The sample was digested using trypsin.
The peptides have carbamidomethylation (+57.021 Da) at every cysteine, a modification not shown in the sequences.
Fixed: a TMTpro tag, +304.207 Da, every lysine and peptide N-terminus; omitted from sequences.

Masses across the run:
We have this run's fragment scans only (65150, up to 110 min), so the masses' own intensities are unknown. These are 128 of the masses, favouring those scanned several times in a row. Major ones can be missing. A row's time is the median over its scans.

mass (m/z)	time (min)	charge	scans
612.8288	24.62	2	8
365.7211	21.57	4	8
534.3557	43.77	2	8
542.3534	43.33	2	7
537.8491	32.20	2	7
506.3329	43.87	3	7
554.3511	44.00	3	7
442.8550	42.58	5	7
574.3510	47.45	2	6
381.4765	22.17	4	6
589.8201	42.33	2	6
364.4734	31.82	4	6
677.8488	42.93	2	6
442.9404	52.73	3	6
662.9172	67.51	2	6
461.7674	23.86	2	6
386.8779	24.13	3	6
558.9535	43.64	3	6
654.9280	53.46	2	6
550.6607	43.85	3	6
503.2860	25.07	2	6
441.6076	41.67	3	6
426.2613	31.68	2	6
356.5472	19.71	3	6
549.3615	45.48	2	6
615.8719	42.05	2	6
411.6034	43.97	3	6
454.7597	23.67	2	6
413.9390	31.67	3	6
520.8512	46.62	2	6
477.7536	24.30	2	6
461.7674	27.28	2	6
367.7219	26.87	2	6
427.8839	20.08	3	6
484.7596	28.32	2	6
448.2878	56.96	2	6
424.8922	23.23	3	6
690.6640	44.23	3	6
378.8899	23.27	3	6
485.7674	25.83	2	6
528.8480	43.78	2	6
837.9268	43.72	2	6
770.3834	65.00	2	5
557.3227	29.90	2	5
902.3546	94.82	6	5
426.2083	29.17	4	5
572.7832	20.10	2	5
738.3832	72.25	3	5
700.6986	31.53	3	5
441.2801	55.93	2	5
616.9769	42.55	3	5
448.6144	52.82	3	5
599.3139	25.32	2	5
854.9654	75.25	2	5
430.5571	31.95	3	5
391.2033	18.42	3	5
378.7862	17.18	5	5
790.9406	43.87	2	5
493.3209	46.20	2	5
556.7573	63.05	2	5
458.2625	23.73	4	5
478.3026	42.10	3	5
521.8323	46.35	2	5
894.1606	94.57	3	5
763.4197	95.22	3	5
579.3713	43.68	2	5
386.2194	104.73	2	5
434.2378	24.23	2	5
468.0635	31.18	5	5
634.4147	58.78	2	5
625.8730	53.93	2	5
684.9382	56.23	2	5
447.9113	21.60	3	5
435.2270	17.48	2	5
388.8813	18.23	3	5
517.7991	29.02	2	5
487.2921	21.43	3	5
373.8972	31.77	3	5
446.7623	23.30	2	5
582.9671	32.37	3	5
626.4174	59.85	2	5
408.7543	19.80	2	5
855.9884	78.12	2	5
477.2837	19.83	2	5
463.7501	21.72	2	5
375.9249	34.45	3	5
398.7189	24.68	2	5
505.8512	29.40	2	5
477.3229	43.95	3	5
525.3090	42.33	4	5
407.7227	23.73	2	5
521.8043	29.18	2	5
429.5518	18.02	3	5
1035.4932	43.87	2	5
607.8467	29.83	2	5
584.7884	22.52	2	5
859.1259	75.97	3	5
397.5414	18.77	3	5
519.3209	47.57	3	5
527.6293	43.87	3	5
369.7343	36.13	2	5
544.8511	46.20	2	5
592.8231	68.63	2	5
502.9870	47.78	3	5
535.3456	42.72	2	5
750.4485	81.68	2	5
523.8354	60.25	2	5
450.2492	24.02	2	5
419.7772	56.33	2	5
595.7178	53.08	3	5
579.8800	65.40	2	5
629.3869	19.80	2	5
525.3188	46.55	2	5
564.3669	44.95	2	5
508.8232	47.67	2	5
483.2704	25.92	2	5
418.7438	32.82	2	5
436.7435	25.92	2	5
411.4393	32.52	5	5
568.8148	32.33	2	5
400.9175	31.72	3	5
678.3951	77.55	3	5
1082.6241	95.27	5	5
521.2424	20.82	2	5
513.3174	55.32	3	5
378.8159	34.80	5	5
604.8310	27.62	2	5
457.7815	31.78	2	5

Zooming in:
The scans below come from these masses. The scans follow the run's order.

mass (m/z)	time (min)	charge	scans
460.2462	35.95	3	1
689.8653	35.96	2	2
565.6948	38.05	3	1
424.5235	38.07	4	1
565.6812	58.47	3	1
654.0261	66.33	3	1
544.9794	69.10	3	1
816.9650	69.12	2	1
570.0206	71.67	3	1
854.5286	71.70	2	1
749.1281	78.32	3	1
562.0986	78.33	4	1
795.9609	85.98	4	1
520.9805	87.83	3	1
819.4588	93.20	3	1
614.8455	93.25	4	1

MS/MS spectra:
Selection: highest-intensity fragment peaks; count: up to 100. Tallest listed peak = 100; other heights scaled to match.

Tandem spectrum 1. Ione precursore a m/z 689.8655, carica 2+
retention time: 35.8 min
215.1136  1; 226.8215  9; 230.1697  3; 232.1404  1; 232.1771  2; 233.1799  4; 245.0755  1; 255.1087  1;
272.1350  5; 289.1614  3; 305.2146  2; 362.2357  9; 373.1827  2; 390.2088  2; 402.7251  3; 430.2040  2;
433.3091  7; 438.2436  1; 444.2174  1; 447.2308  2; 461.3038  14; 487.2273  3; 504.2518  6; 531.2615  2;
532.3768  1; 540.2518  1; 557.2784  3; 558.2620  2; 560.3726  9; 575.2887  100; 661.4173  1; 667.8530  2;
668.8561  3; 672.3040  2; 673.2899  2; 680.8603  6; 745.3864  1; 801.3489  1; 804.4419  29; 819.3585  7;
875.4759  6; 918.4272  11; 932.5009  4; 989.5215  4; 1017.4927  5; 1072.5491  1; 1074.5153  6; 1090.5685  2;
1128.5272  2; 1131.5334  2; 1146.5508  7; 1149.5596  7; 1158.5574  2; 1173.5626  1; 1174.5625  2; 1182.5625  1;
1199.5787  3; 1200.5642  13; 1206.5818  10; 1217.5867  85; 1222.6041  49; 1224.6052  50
Annotation:
232.1404 → y2
289.1614 → y3
390.2088 → y4
447.2308 → y5
504.2518 → y6
575.2887 → y7
819.3585 → y9
918.4272 → y10
1017.4927 → y11
362.2357 → b1
461.3038 → b2
560.3726 → b3
804.4419 → b5
875.4759 → b6
932.5009 → b7
989.5215 → b8
1090.5685 → b9
215.1136 → y2-NH3
272.1350 → y3-NH3
373.1827 → y4-NH3
430.2040 → y5-NH3
487.2273 → y6-NH3
557.2784 → y7-H2O
558.2620 → y7-NH3
672.3040 → y8-H2O
673.2899 → y8-NH3
801.3489 → y9-H2O
1072.5491 → b9-H2O
433.3091 → a2
532.3768 → a3
680.8603 → p-H2O++
245.0755 → int(ED)
305.2146 → whole tag
Proposed peptide: GVVEDAGGTGGR
Estimated confidence: 0.99

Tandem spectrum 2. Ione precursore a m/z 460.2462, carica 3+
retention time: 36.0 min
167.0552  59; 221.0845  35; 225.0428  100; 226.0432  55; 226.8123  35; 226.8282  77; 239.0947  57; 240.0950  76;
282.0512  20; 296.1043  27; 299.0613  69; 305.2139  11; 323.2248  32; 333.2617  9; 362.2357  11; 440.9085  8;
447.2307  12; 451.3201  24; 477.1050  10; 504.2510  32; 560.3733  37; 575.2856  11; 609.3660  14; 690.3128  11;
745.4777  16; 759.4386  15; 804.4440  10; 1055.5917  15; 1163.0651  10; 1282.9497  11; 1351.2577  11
Same neutral mass as scan 1, at another charge and at about the same time. Shared peaks include that scan's b1, b3, b5, y5, y6 and y7.
Annotation:
447.2307 → y5
504.2510 → y6
575.2856 → y7
690.3128 → y8
362.2357 → b1
560.3733 → b3
804.4440 → b5
305.2139 → whole tag
Proposed peptide: GVVEDAGGTGGR
Estimated confidence: 0.90

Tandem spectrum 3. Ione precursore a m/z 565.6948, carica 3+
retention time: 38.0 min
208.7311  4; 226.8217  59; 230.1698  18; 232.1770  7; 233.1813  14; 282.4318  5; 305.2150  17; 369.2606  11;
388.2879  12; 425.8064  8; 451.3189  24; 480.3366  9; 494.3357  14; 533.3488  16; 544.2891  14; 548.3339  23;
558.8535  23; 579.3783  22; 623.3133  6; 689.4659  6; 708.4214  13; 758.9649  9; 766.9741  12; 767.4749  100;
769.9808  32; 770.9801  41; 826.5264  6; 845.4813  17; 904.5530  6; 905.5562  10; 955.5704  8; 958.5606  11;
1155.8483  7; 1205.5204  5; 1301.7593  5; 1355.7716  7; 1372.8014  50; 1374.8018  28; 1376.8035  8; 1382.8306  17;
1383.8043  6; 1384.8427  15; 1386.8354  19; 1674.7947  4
Annotation:
451.3189 → y1
579.3783 → y3
708.4214 → y4
845.4813 → y5
958.5606 → y6
369.2606 → b1++
425.8064 → b2++
494.3357 → b3++
558.8535 → b4++
305.2150 → whole tag
Proposed peptide: KLHEAGK
Estimated confidence: 0.98

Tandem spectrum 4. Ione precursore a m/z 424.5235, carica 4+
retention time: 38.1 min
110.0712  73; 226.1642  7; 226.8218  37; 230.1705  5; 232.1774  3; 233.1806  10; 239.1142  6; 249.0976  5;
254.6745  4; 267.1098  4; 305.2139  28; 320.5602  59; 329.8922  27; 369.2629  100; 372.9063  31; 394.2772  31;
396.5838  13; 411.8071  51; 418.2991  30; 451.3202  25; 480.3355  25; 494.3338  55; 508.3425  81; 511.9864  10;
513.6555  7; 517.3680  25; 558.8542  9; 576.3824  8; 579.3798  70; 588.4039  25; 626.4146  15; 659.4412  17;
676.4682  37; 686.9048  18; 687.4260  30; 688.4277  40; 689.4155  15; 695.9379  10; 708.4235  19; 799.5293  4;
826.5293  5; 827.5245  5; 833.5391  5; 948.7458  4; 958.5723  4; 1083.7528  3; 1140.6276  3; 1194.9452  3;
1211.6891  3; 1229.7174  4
Same neutral mass as scan 3, in a different charge state and at about the same time. Recurring here: scan 3's b1++, b3++, b4++, y1, y3, y4 and y6.
Annotation:
451.3202 → y1
226.1642 → y1++
508.3425 → y2
254.6745 → y2++
579.3798 → y3
708.4235 → y4
958.5723 → y6
369.2629 → b1++
494.3338 → b3++
329.8922 → b3+++
558.8542 → b4++
372.9063 → b4+++
396.5838 → b5+++
239.1142 → int(HE-CO)
249.0976 → int(HE-H2O)
267.1098 → int(HE)
110.0712 → imm H
305.2139 → whole tag
Proposed peptide: KLHEAGK
Estimated confidence: 0.98

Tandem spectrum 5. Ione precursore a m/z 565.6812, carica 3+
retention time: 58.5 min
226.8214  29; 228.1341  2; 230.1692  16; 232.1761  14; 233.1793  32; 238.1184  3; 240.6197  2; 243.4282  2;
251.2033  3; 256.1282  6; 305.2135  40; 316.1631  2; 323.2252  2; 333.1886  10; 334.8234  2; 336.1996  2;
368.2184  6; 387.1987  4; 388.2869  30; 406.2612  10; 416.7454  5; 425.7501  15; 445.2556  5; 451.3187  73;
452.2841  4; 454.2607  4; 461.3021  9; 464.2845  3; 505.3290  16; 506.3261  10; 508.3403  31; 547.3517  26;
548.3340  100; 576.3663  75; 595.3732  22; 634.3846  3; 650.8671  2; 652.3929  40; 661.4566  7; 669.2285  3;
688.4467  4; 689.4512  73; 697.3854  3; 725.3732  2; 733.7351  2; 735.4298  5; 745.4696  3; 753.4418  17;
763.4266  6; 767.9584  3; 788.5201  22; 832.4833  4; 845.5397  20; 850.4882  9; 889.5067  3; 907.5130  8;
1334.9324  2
Annotation:
451.3187 → y1
508.3403 → y2
595.3732 → y3
652.3929 → y4
753.4418 → y5
850.4882 → y6
425.7501 → y6++
907.5130 → y7
454.2607 → y7++
406.2612 → b1
505.3290 → b2
576.3663 → b3
689.4512 → b4
788.5201 → b5
845.5397 → b6
634.3846 → y4-H2O
735.4298 → y5-H2O
368.2184 → y5-H2O++
832.4833 → y6-H2O
416.7454 → y6-H2O++
889.5067 → y7-H2O
445.2556 → y7-H2O++
661.4566 → a4
238.1184 → int(GPT-H2O)
256.1282 → int(GPT)
305.2135 → whole tag
Proposed peptide: TVAIVGPTGSGK
Estimated confidence: 0.99

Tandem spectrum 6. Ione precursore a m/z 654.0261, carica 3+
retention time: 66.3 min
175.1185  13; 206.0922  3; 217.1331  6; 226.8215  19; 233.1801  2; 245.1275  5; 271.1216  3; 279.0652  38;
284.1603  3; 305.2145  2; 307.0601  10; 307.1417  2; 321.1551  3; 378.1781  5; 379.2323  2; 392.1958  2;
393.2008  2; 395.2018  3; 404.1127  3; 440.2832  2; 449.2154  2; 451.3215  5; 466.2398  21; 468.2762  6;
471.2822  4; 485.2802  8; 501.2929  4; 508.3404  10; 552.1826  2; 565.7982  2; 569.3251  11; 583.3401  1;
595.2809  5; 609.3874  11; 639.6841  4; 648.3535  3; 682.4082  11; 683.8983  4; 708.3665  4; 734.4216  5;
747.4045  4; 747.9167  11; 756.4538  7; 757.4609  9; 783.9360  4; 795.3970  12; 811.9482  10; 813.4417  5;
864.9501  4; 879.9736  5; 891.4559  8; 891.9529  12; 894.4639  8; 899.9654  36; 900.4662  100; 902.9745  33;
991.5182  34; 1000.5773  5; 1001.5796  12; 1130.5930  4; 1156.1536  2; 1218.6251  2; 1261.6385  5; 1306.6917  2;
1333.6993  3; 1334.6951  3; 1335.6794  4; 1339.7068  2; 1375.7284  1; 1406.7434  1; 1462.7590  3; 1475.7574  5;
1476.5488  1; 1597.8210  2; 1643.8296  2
Annotation:
175.1185 → y1
395.2018 → y3
466.2398 → y4
595.2809 → y5
708.3665 → y6
795.3970 → y7
894.4639 → y8
991.5182 → y9
468.2762 → b1
569.3251 → b2
682.4082 → b3
813.4417 → b4
485.2802 → b5++
583.3401 → b7++
747.9167 → b10++
811.9482 → b12++
321.1551 → y2-NH3
378.1781 → y3-NH3
449.2154 → y4-NH3
1130.5930 → y10-NH3
565.7982 → y10-NH3++
1261.6385 → y11-NH3
1475.7574 → y13-NH3
440.2832 → a1
648.3535 → p-NH3+++
284.1603 → int(PVS)
305.2145 → whole tag
Proposed peptide: YTIMRPVSIEAGYR
Estimated confidence: 0.99

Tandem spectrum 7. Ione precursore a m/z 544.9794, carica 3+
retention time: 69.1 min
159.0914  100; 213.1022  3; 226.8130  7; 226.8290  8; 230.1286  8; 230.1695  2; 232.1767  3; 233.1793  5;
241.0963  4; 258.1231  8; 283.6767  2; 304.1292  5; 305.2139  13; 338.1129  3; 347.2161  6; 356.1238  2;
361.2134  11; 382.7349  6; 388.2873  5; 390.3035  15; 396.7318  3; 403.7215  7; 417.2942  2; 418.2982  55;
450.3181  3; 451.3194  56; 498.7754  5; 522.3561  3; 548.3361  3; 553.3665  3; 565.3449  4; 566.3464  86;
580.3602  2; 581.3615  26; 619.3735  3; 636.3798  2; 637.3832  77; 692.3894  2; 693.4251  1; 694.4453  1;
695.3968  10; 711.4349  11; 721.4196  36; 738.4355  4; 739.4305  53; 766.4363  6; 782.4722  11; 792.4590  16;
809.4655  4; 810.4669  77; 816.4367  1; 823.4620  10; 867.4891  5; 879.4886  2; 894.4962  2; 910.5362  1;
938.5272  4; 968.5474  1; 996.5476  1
Annotation:
451.3194 → y1
566.3464 → y2
283.6767 → y2++
637.3832 → y3
823.4620 → y4
894.4962 → y5
418.2982 → b1
581.3615 → b2
739.4305 → b4
810.4669 → b5
996.5476 → b6
548.3361 → y2-H2O
619.3735 → y3-H2O
403.7215 → y4-NH3++
721.4196 → b4-H2O
792.4590 → b5-H2O
390.3035 → a1
553.3665 → a2
711.4349 → a4
782.4722 → a5
968.5474 → a6
230.1286 → int(AW-CO)
258.1231 → int(AW)
159.0914 → imm W
305.2139 → whole tag
Proposed peptide: IYGTAWADK
Estimated confidence: 0.99

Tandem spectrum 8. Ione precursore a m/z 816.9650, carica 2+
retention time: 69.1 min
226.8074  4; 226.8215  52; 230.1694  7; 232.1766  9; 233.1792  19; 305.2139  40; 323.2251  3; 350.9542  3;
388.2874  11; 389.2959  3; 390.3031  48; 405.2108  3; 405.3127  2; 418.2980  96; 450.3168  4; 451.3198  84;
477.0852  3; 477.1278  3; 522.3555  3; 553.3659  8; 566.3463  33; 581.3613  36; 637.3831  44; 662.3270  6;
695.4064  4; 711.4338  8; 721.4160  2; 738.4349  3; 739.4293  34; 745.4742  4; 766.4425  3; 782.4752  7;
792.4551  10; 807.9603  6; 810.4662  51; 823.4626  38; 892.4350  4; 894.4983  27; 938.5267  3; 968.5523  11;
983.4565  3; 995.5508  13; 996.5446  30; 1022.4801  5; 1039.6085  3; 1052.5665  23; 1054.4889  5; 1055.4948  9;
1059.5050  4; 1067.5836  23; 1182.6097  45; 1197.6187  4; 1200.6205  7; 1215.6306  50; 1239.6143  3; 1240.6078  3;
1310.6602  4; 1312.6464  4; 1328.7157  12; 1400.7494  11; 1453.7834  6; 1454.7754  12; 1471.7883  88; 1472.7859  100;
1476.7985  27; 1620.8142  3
The same neutral mass as scan 7, in a different charge state and at about the same time. The peaks in common include that scan's b4, b5, b6, y1, y2, y3, y4 and y5.
Annotation:
451.3198 → y1
566.3463 → y2
637.3831 → y3
823.4626 → y4
894.4983 → y5
995.5508 → y6
1052.5665 → y7
1215.6306 → y8
418.2980 → b1
581.3613 → b2
739.4293 → b4
810.4662 → b5
996.5446 → b6
1067.5836 → b7
1182.6097 → b8
1197.6187 → y8-H2O
721.4160 → b4-H2O
792.4551 → b5-H2O
390.3031 → a1
553.3659 → a2
711.4338 → a4
782.4752 → a5
968.5523 → a6
807.9603 → p-H2O++
305.2139 → whole tag
Proposed peptide: IYGTAWADK
Estimated confidence: 0.99

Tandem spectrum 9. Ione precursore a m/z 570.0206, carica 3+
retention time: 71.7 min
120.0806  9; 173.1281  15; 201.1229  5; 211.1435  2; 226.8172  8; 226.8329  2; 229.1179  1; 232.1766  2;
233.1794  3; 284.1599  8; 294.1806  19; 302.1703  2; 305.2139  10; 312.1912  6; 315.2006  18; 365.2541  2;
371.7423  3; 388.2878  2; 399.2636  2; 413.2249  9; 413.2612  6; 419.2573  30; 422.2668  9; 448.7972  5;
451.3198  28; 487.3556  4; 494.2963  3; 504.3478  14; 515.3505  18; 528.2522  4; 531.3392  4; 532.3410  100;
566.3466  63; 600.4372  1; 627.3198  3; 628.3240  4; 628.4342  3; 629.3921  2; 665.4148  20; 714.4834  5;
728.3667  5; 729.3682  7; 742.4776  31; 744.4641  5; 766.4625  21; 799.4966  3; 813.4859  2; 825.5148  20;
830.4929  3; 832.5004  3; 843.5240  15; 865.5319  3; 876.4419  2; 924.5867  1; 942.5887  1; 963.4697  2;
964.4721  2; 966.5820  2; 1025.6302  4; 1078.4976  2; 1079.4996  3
Annotation:
451.3198 → y1
566.3466 → y2
665.4148 → y3
766.4625 → y4
865.5319 → y5
966.5820 → y6
419.2573 → b1
532.3410 → b2
629.3921 → b3
742.4776 → b4
843.5240 → b5
942.5887 → b6
825.5148 → b5-H2O
924.5867 → b6-H2O
1025.6302 → b7-H2O
504.3478 → a2
714.4834 → a4
173.1281 → int(TV-CO)
201.1229 → int(TV)
211.1435 → int(IP)
284.1599 → int(TVT-H2O)
294.1806 → int(PLT-H2O)
302.1703 → int(TVT)
312.1912 → int(PLT)
305.2139 → whole tag
Proposed peptide: NIPLTVTVDK
Estimated confidence: 0.99
Likely also present: PLLDSFTVDHTR [z=3] - y3 413.2249, b2 515.3505, y4 528.2522, y5 627.3198, b3 628.4342, y6 728.3667, b5 830.4929

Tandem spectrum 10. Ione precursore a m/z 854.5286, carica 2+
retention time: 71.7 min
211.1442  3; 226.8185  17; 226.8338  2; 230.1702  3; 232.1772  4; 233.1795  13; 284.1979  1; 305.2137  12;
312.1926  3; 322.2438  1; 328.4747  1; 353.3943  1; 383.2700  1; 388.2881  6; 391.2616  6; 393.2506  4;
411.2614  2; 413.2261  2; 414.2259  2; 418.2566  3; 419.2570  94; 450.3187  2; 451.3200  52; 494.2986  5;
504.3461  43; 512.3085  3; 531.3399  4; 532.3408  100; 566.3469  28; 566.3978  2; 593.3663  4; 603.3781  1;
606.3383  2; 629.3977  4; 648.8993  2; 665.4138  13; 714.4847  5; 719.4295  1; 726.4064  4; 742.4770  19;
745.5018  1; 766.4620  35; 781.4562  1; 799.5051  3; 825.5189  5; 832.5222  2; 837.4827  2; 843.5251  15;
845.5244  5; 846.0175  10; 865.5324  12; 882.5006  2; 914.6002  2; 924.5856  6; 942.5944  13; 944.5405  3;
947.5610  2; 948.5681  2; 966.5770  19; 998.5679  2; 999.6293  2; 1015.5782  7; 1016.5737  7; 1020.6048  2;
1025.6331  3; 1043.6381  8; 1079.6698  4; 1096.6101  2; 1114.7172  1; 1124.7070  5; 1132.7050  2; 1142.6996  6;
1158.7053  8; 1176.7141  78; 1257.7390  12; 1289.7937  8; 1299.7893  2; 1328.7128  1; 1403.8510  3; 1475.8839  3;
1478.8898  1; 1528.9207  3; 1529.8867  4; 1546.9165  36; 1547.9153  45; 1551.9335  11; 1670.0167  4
The same neutral mass as scan 9, at another charge and at about the same time. Recurring here: scan 9's b5, b6, y1, y2, y3, y4, y5 and y6.
Annotation:
451.3200 → y1
566.3469 → y2
665.4138 → y3
766.4620 → y4
865.5324 → y5
966.5770 → y6
1079.6698 → y7
1176.7141 → y8
1289.7937 → y9
419.2570 → b1
532.3408 → b2
629.3977 → b3
742.4770 → b4
843.5251 → b5
942.5944 → b6
1043.6381 → b7
1142.6996 → b8
1257.7390 → b9
948.5681 → y6-H2O
1158.7053 → y8-H2O
825.5189 → b5-H2O
924.5856 → b6-H2O
1025.6331 → b7-H2O
1124.7070 → b8-H2O
391.2616 → a1
504.3461 → a2
714.4847 → a4
914.6002 → a6
1114.7172 → a8
845.5244 → p-H2O++
846.0175 → p-NH3++
211.1442 → int(IP)
312.1926 → int(PLT)
411.2614 → int(PLTV)
512.3085 → int(PLTVT)
305.2137 → whole tag
Proposed peptide: NIPLTVTVDK
Estimated confidence: 0.99

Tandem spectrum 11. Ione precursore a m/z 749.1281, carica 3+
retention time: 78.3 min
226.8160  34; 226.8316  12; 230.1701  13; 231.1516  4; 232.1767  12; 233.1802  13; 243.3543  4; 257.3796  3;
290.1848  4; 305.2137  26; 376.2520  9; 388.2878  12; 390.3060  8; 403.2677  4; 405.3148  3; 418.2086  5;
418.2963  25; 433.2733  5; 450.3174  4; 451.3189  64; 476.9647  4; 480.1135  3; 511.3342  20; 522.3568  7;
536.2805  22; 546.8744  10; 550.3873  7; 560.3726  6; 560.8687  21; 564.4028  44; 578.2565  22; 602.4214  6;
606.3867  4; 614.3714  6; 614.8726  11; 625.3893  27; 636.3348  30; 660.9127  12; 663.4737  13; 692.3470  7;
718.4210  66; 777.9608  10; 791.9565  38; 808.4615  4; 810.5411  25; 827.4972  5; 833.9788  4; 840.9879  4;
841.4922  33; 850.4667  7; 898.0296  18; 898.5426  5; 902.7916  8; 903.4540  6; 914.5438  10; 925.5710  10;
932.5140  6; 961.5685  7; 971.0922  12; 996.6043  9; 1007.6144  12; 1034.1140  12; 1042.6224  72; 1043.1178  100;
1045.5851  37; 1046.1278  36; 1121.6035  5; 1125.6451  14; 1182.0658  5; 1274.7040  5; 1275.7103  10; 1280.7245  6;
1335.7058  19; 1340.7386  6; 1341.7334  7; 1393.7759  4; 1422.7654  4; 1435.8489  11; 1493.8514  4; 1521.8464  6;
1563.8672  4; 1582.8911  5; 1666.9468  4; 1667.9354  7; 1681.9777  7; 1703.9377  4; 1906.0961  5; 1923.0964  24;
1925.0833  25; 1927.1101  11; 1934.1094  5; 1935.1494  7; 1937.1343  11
Annotation:
451.3189 → y1
564.4028 → y2
663.4737 → y3
810.5411 → y4
925.5710 → y5
996.6043 → y6
1125.6451 → y7
914.5438 → y11++
418.2963 → b1
511.3342 → b4++
560.8687 → b5++
625.3893 → b6++
660.9127 → b7++
1435.8489 → b8
718.4210 → b8++
1582.8911 → b9
791.9565 → b9++
1681.9777 → b10
841.4922 → b10++
898.0296 → b11++
390.3060 → a1
305.2137 → whole tag
Proposed peptide: LGNKVEADFVLK
Estimated confidence: 0.99
Likely also present: AIILMDTPYR [z=2] - y4 536.2805, b3 602.4214, b6 961.5685, y9 1121.6035

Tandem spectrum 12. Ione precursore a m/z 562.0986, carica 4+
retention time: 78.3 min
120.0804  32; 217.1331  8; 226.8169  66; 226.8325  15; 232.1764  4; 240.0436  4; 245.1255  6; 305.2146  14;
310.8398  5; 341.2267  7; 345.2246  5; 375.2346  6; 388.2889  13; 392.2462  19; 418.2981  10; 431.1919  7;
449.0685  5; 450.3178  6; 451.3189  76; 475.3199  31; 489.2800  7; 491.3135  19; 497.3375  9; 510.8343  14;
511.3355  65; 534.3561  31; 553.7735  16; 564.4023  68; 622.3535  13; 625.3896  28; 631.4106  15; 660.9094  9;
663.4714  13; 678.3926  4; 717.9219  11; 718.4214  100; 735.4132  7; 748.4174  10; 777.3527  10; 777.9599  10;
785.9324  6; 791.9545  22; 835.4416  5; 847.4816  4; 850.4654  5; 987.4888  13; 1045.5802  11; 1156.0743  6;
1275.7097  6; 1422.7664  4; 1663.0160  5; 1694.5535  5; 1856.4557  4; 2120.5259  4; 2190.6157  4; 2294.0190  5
The same neutral mass as scan 11, in a different charge state and at about the same time. The peaks in common include scan 11's b4++, b6++, b7++, b8++, b9++, y1, y2 and y3.
Annotation:
451.3189 → y1
564.4023 → y2
663.4714 → y3
418.2981 → b1
475.3199 → b2
511.3355 → b4++
625.3896 → b6++
660.9094 → b7++
718.4214 → b8++
791.9545 → b9++
120.0804 → imm F
305.2146 → whole tag
Proposed peptide: LGNKVEADFVLK
Estimated confidence: 0.99

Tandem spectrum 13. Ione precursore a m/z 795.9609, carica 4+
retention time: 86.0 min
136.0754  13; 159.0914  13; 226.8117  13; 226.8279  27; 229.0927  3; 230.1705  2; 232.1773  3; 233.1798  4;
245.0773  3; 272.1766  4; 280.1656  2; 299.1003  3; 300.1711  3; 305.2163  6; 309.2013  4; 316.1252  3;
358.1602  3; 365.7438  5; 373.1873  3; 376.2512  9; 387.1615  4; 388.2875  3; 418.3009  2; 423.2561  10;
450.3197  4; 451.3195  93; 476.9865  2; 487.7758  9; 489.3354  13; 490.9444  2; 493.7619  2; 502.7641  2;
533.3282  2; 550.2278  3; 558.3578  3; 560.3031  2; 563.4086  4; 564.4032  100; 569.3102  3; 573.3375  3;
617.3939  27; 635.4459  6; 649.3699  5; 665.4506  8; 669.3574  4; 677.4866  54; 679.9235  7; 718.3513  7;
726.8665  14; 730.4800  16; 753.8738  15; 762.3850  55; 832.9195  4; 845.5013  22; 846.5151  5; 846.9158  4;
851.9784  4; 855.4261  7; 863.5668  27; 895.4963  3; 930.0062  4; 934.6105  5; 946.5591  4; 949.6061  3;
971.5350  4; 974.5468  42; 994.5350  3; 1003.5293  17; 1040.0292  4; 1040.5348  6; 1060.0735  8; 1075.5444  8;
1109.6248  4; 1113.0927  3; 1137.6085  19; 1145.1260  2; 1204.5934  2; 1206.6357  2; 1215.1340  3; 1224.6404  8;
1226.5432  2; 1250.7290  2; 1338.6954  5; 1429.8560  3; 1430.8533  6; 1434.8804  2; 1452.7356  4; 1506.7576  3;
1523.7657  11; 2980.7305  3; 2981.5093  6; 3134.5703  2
Annotation:
451.3195 → y1
564.4032 → y2
665.4506 → y3
949.6061 → y6
533.3282 → b2
573.3375 → b8++
851.9784 → b13++
895.4963 → b14++
1003.5293 → b16++
1060.0735 → b17++
1145.1260 → b19++
930.0062 → b15-H2O++
994.5350 → b16-H2O++
305.2163 → whole tag
Proposed peptide: DIANTGLRPVM(+15.99)TLSSEIIGVQTLK
Estimated confidence: 0.90

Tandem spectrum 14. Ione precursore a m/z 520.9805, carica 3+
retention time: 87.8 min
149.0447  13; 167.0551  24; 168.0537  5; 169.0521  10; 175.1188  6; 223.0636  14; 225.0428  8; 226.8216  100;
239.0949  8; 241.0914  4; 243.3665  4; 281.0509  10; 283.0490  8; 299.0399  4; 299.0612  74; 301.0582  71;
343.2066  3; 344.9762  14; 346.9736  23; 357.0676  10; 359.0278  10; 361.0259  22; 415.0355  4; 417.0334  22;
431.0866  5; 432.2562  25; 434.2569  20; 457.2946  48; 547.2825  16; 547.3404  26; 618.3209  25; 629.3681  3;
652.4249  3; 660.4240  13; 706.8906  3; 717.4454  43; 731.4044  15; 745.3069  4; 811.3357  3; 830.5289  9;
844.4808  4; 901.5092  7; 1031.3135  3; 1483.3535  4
Annotation:
175.1188 → y1
432.2562 → y4
547.2825 → y5
618.3209 → y6
731.4044 → y7
844.4808 → y8
901.5092 → y9
434.2569 → b1
547.3404 → b2
660.4240 → b3
717.4454 → b4
830.5289 → b5
Proposed peptide: ELIGLLADSGIR
Estimated confidence: 0.99

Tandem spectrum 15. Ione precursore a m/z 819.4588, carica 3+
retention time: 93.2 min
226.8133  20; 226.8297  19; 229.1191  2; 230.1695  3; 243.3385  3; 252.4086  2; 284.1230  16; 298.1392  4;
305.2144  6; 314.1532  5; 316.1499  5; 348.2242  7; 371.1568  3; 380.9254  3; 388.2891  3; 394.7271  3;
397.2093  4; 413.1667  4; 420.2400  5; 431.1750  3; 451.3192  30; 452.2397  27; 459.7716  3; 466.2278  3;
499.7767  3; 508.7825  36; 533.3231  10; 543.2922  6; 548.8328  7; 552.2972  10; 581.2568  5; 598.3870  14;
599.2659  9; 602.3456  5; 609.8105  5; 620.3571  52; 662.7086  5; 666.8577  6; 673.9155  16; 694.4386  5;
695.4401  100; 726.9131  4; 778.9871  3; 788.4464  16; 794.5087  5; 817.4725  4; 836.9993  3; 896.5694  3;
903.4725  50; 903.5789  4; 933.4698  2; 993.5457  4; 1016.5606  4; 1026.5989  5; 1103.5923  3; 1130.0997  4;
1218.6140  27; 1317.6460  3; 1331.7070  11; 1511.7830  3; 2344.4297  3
Annotation:
451.3192 → y1
598.3870 → y2
695.4401 → y3
348.2242 → y3++
794.5087 → y4
1026.5989 → y6
420.2400 → b1
533.3231 → b2
620.3571 → b3
788.4464 → b5
903.4725 → b6
1016.5606 → b7
1103.5923 → b8
1218.6140 → b9
1331.7070 → b10
602.3456 → b3-H2O
229.1191 → int(DL)
284.1230 → int(PAD)
298.1392 → int(DLS-H2O)
316.1499 → int(DLS)
371.1568 → int(SPAD)
397.2093 → int(PADL)
431.1750 → int(DLSD)
599.2659 → int(PADLSD)
305.2144 → whole tag
Proposed peptide: DISPADLSDLVMTVPFK
Estimated confidence: 0.99

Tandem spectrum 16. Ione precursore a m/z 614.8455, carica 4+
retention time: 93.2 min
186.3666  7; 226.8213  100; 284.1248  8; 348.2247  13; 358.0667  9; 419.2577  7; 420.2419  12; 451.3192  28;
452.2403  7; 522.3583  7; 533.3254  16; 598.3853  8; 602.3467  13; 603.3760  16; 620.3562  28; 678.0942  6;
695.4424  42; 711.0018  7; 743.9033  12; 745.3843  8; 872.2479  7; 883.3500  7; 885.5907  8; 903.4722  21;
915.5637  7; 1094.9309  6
The same neutral mass as scan 15, at another charge and at about the same time. Shared peaks include scan 15's b1, b2, b3, b6, y1, y2, y3 and y3++.
Annotation:
451.3192 → y1
598.3853 → y2
695.4424 → y3
348.2247 → y3++
420.2419 → b1
533.3254 → b2
620.3562 → b3
903.4722 → b6
602.3467 → b3-H2O
284.1248 → int(PAD)
Proposed peptide: DISPADLSDLVMTVPFK
Estimated confidence: 0.90

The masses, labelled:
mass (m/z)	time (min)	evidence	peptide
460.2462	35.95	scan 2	GVVEDAGGTGGR
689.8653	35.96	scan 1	GVVEDAGGTGGR
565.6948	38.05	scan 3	KLHEAGK
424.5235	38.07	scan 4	KLHEAGK
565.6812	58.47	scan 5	TVAIVGPTGSGK
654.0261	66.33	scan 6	YTIMRPVSIEAGYR
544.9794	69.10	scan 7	IYGTAWADK
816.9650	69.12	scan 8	IYGTAWADK
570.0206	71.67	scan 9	NIPLTVTVDK
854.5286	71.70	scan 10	NIPLTVTVDK
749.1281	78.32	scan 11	LGNKVEADFVLK
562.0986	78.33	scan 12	LGNKVEADFVLK
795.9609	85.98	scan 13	DIANTGLRPVM(+15.99)TLSSEIIGVQTLK
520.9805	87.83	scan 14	ELIGLLADSGIR
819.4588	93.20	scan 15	DISPADLSDLVMTVPFK
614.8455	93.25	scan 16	DISPADLSDLVMTVPFK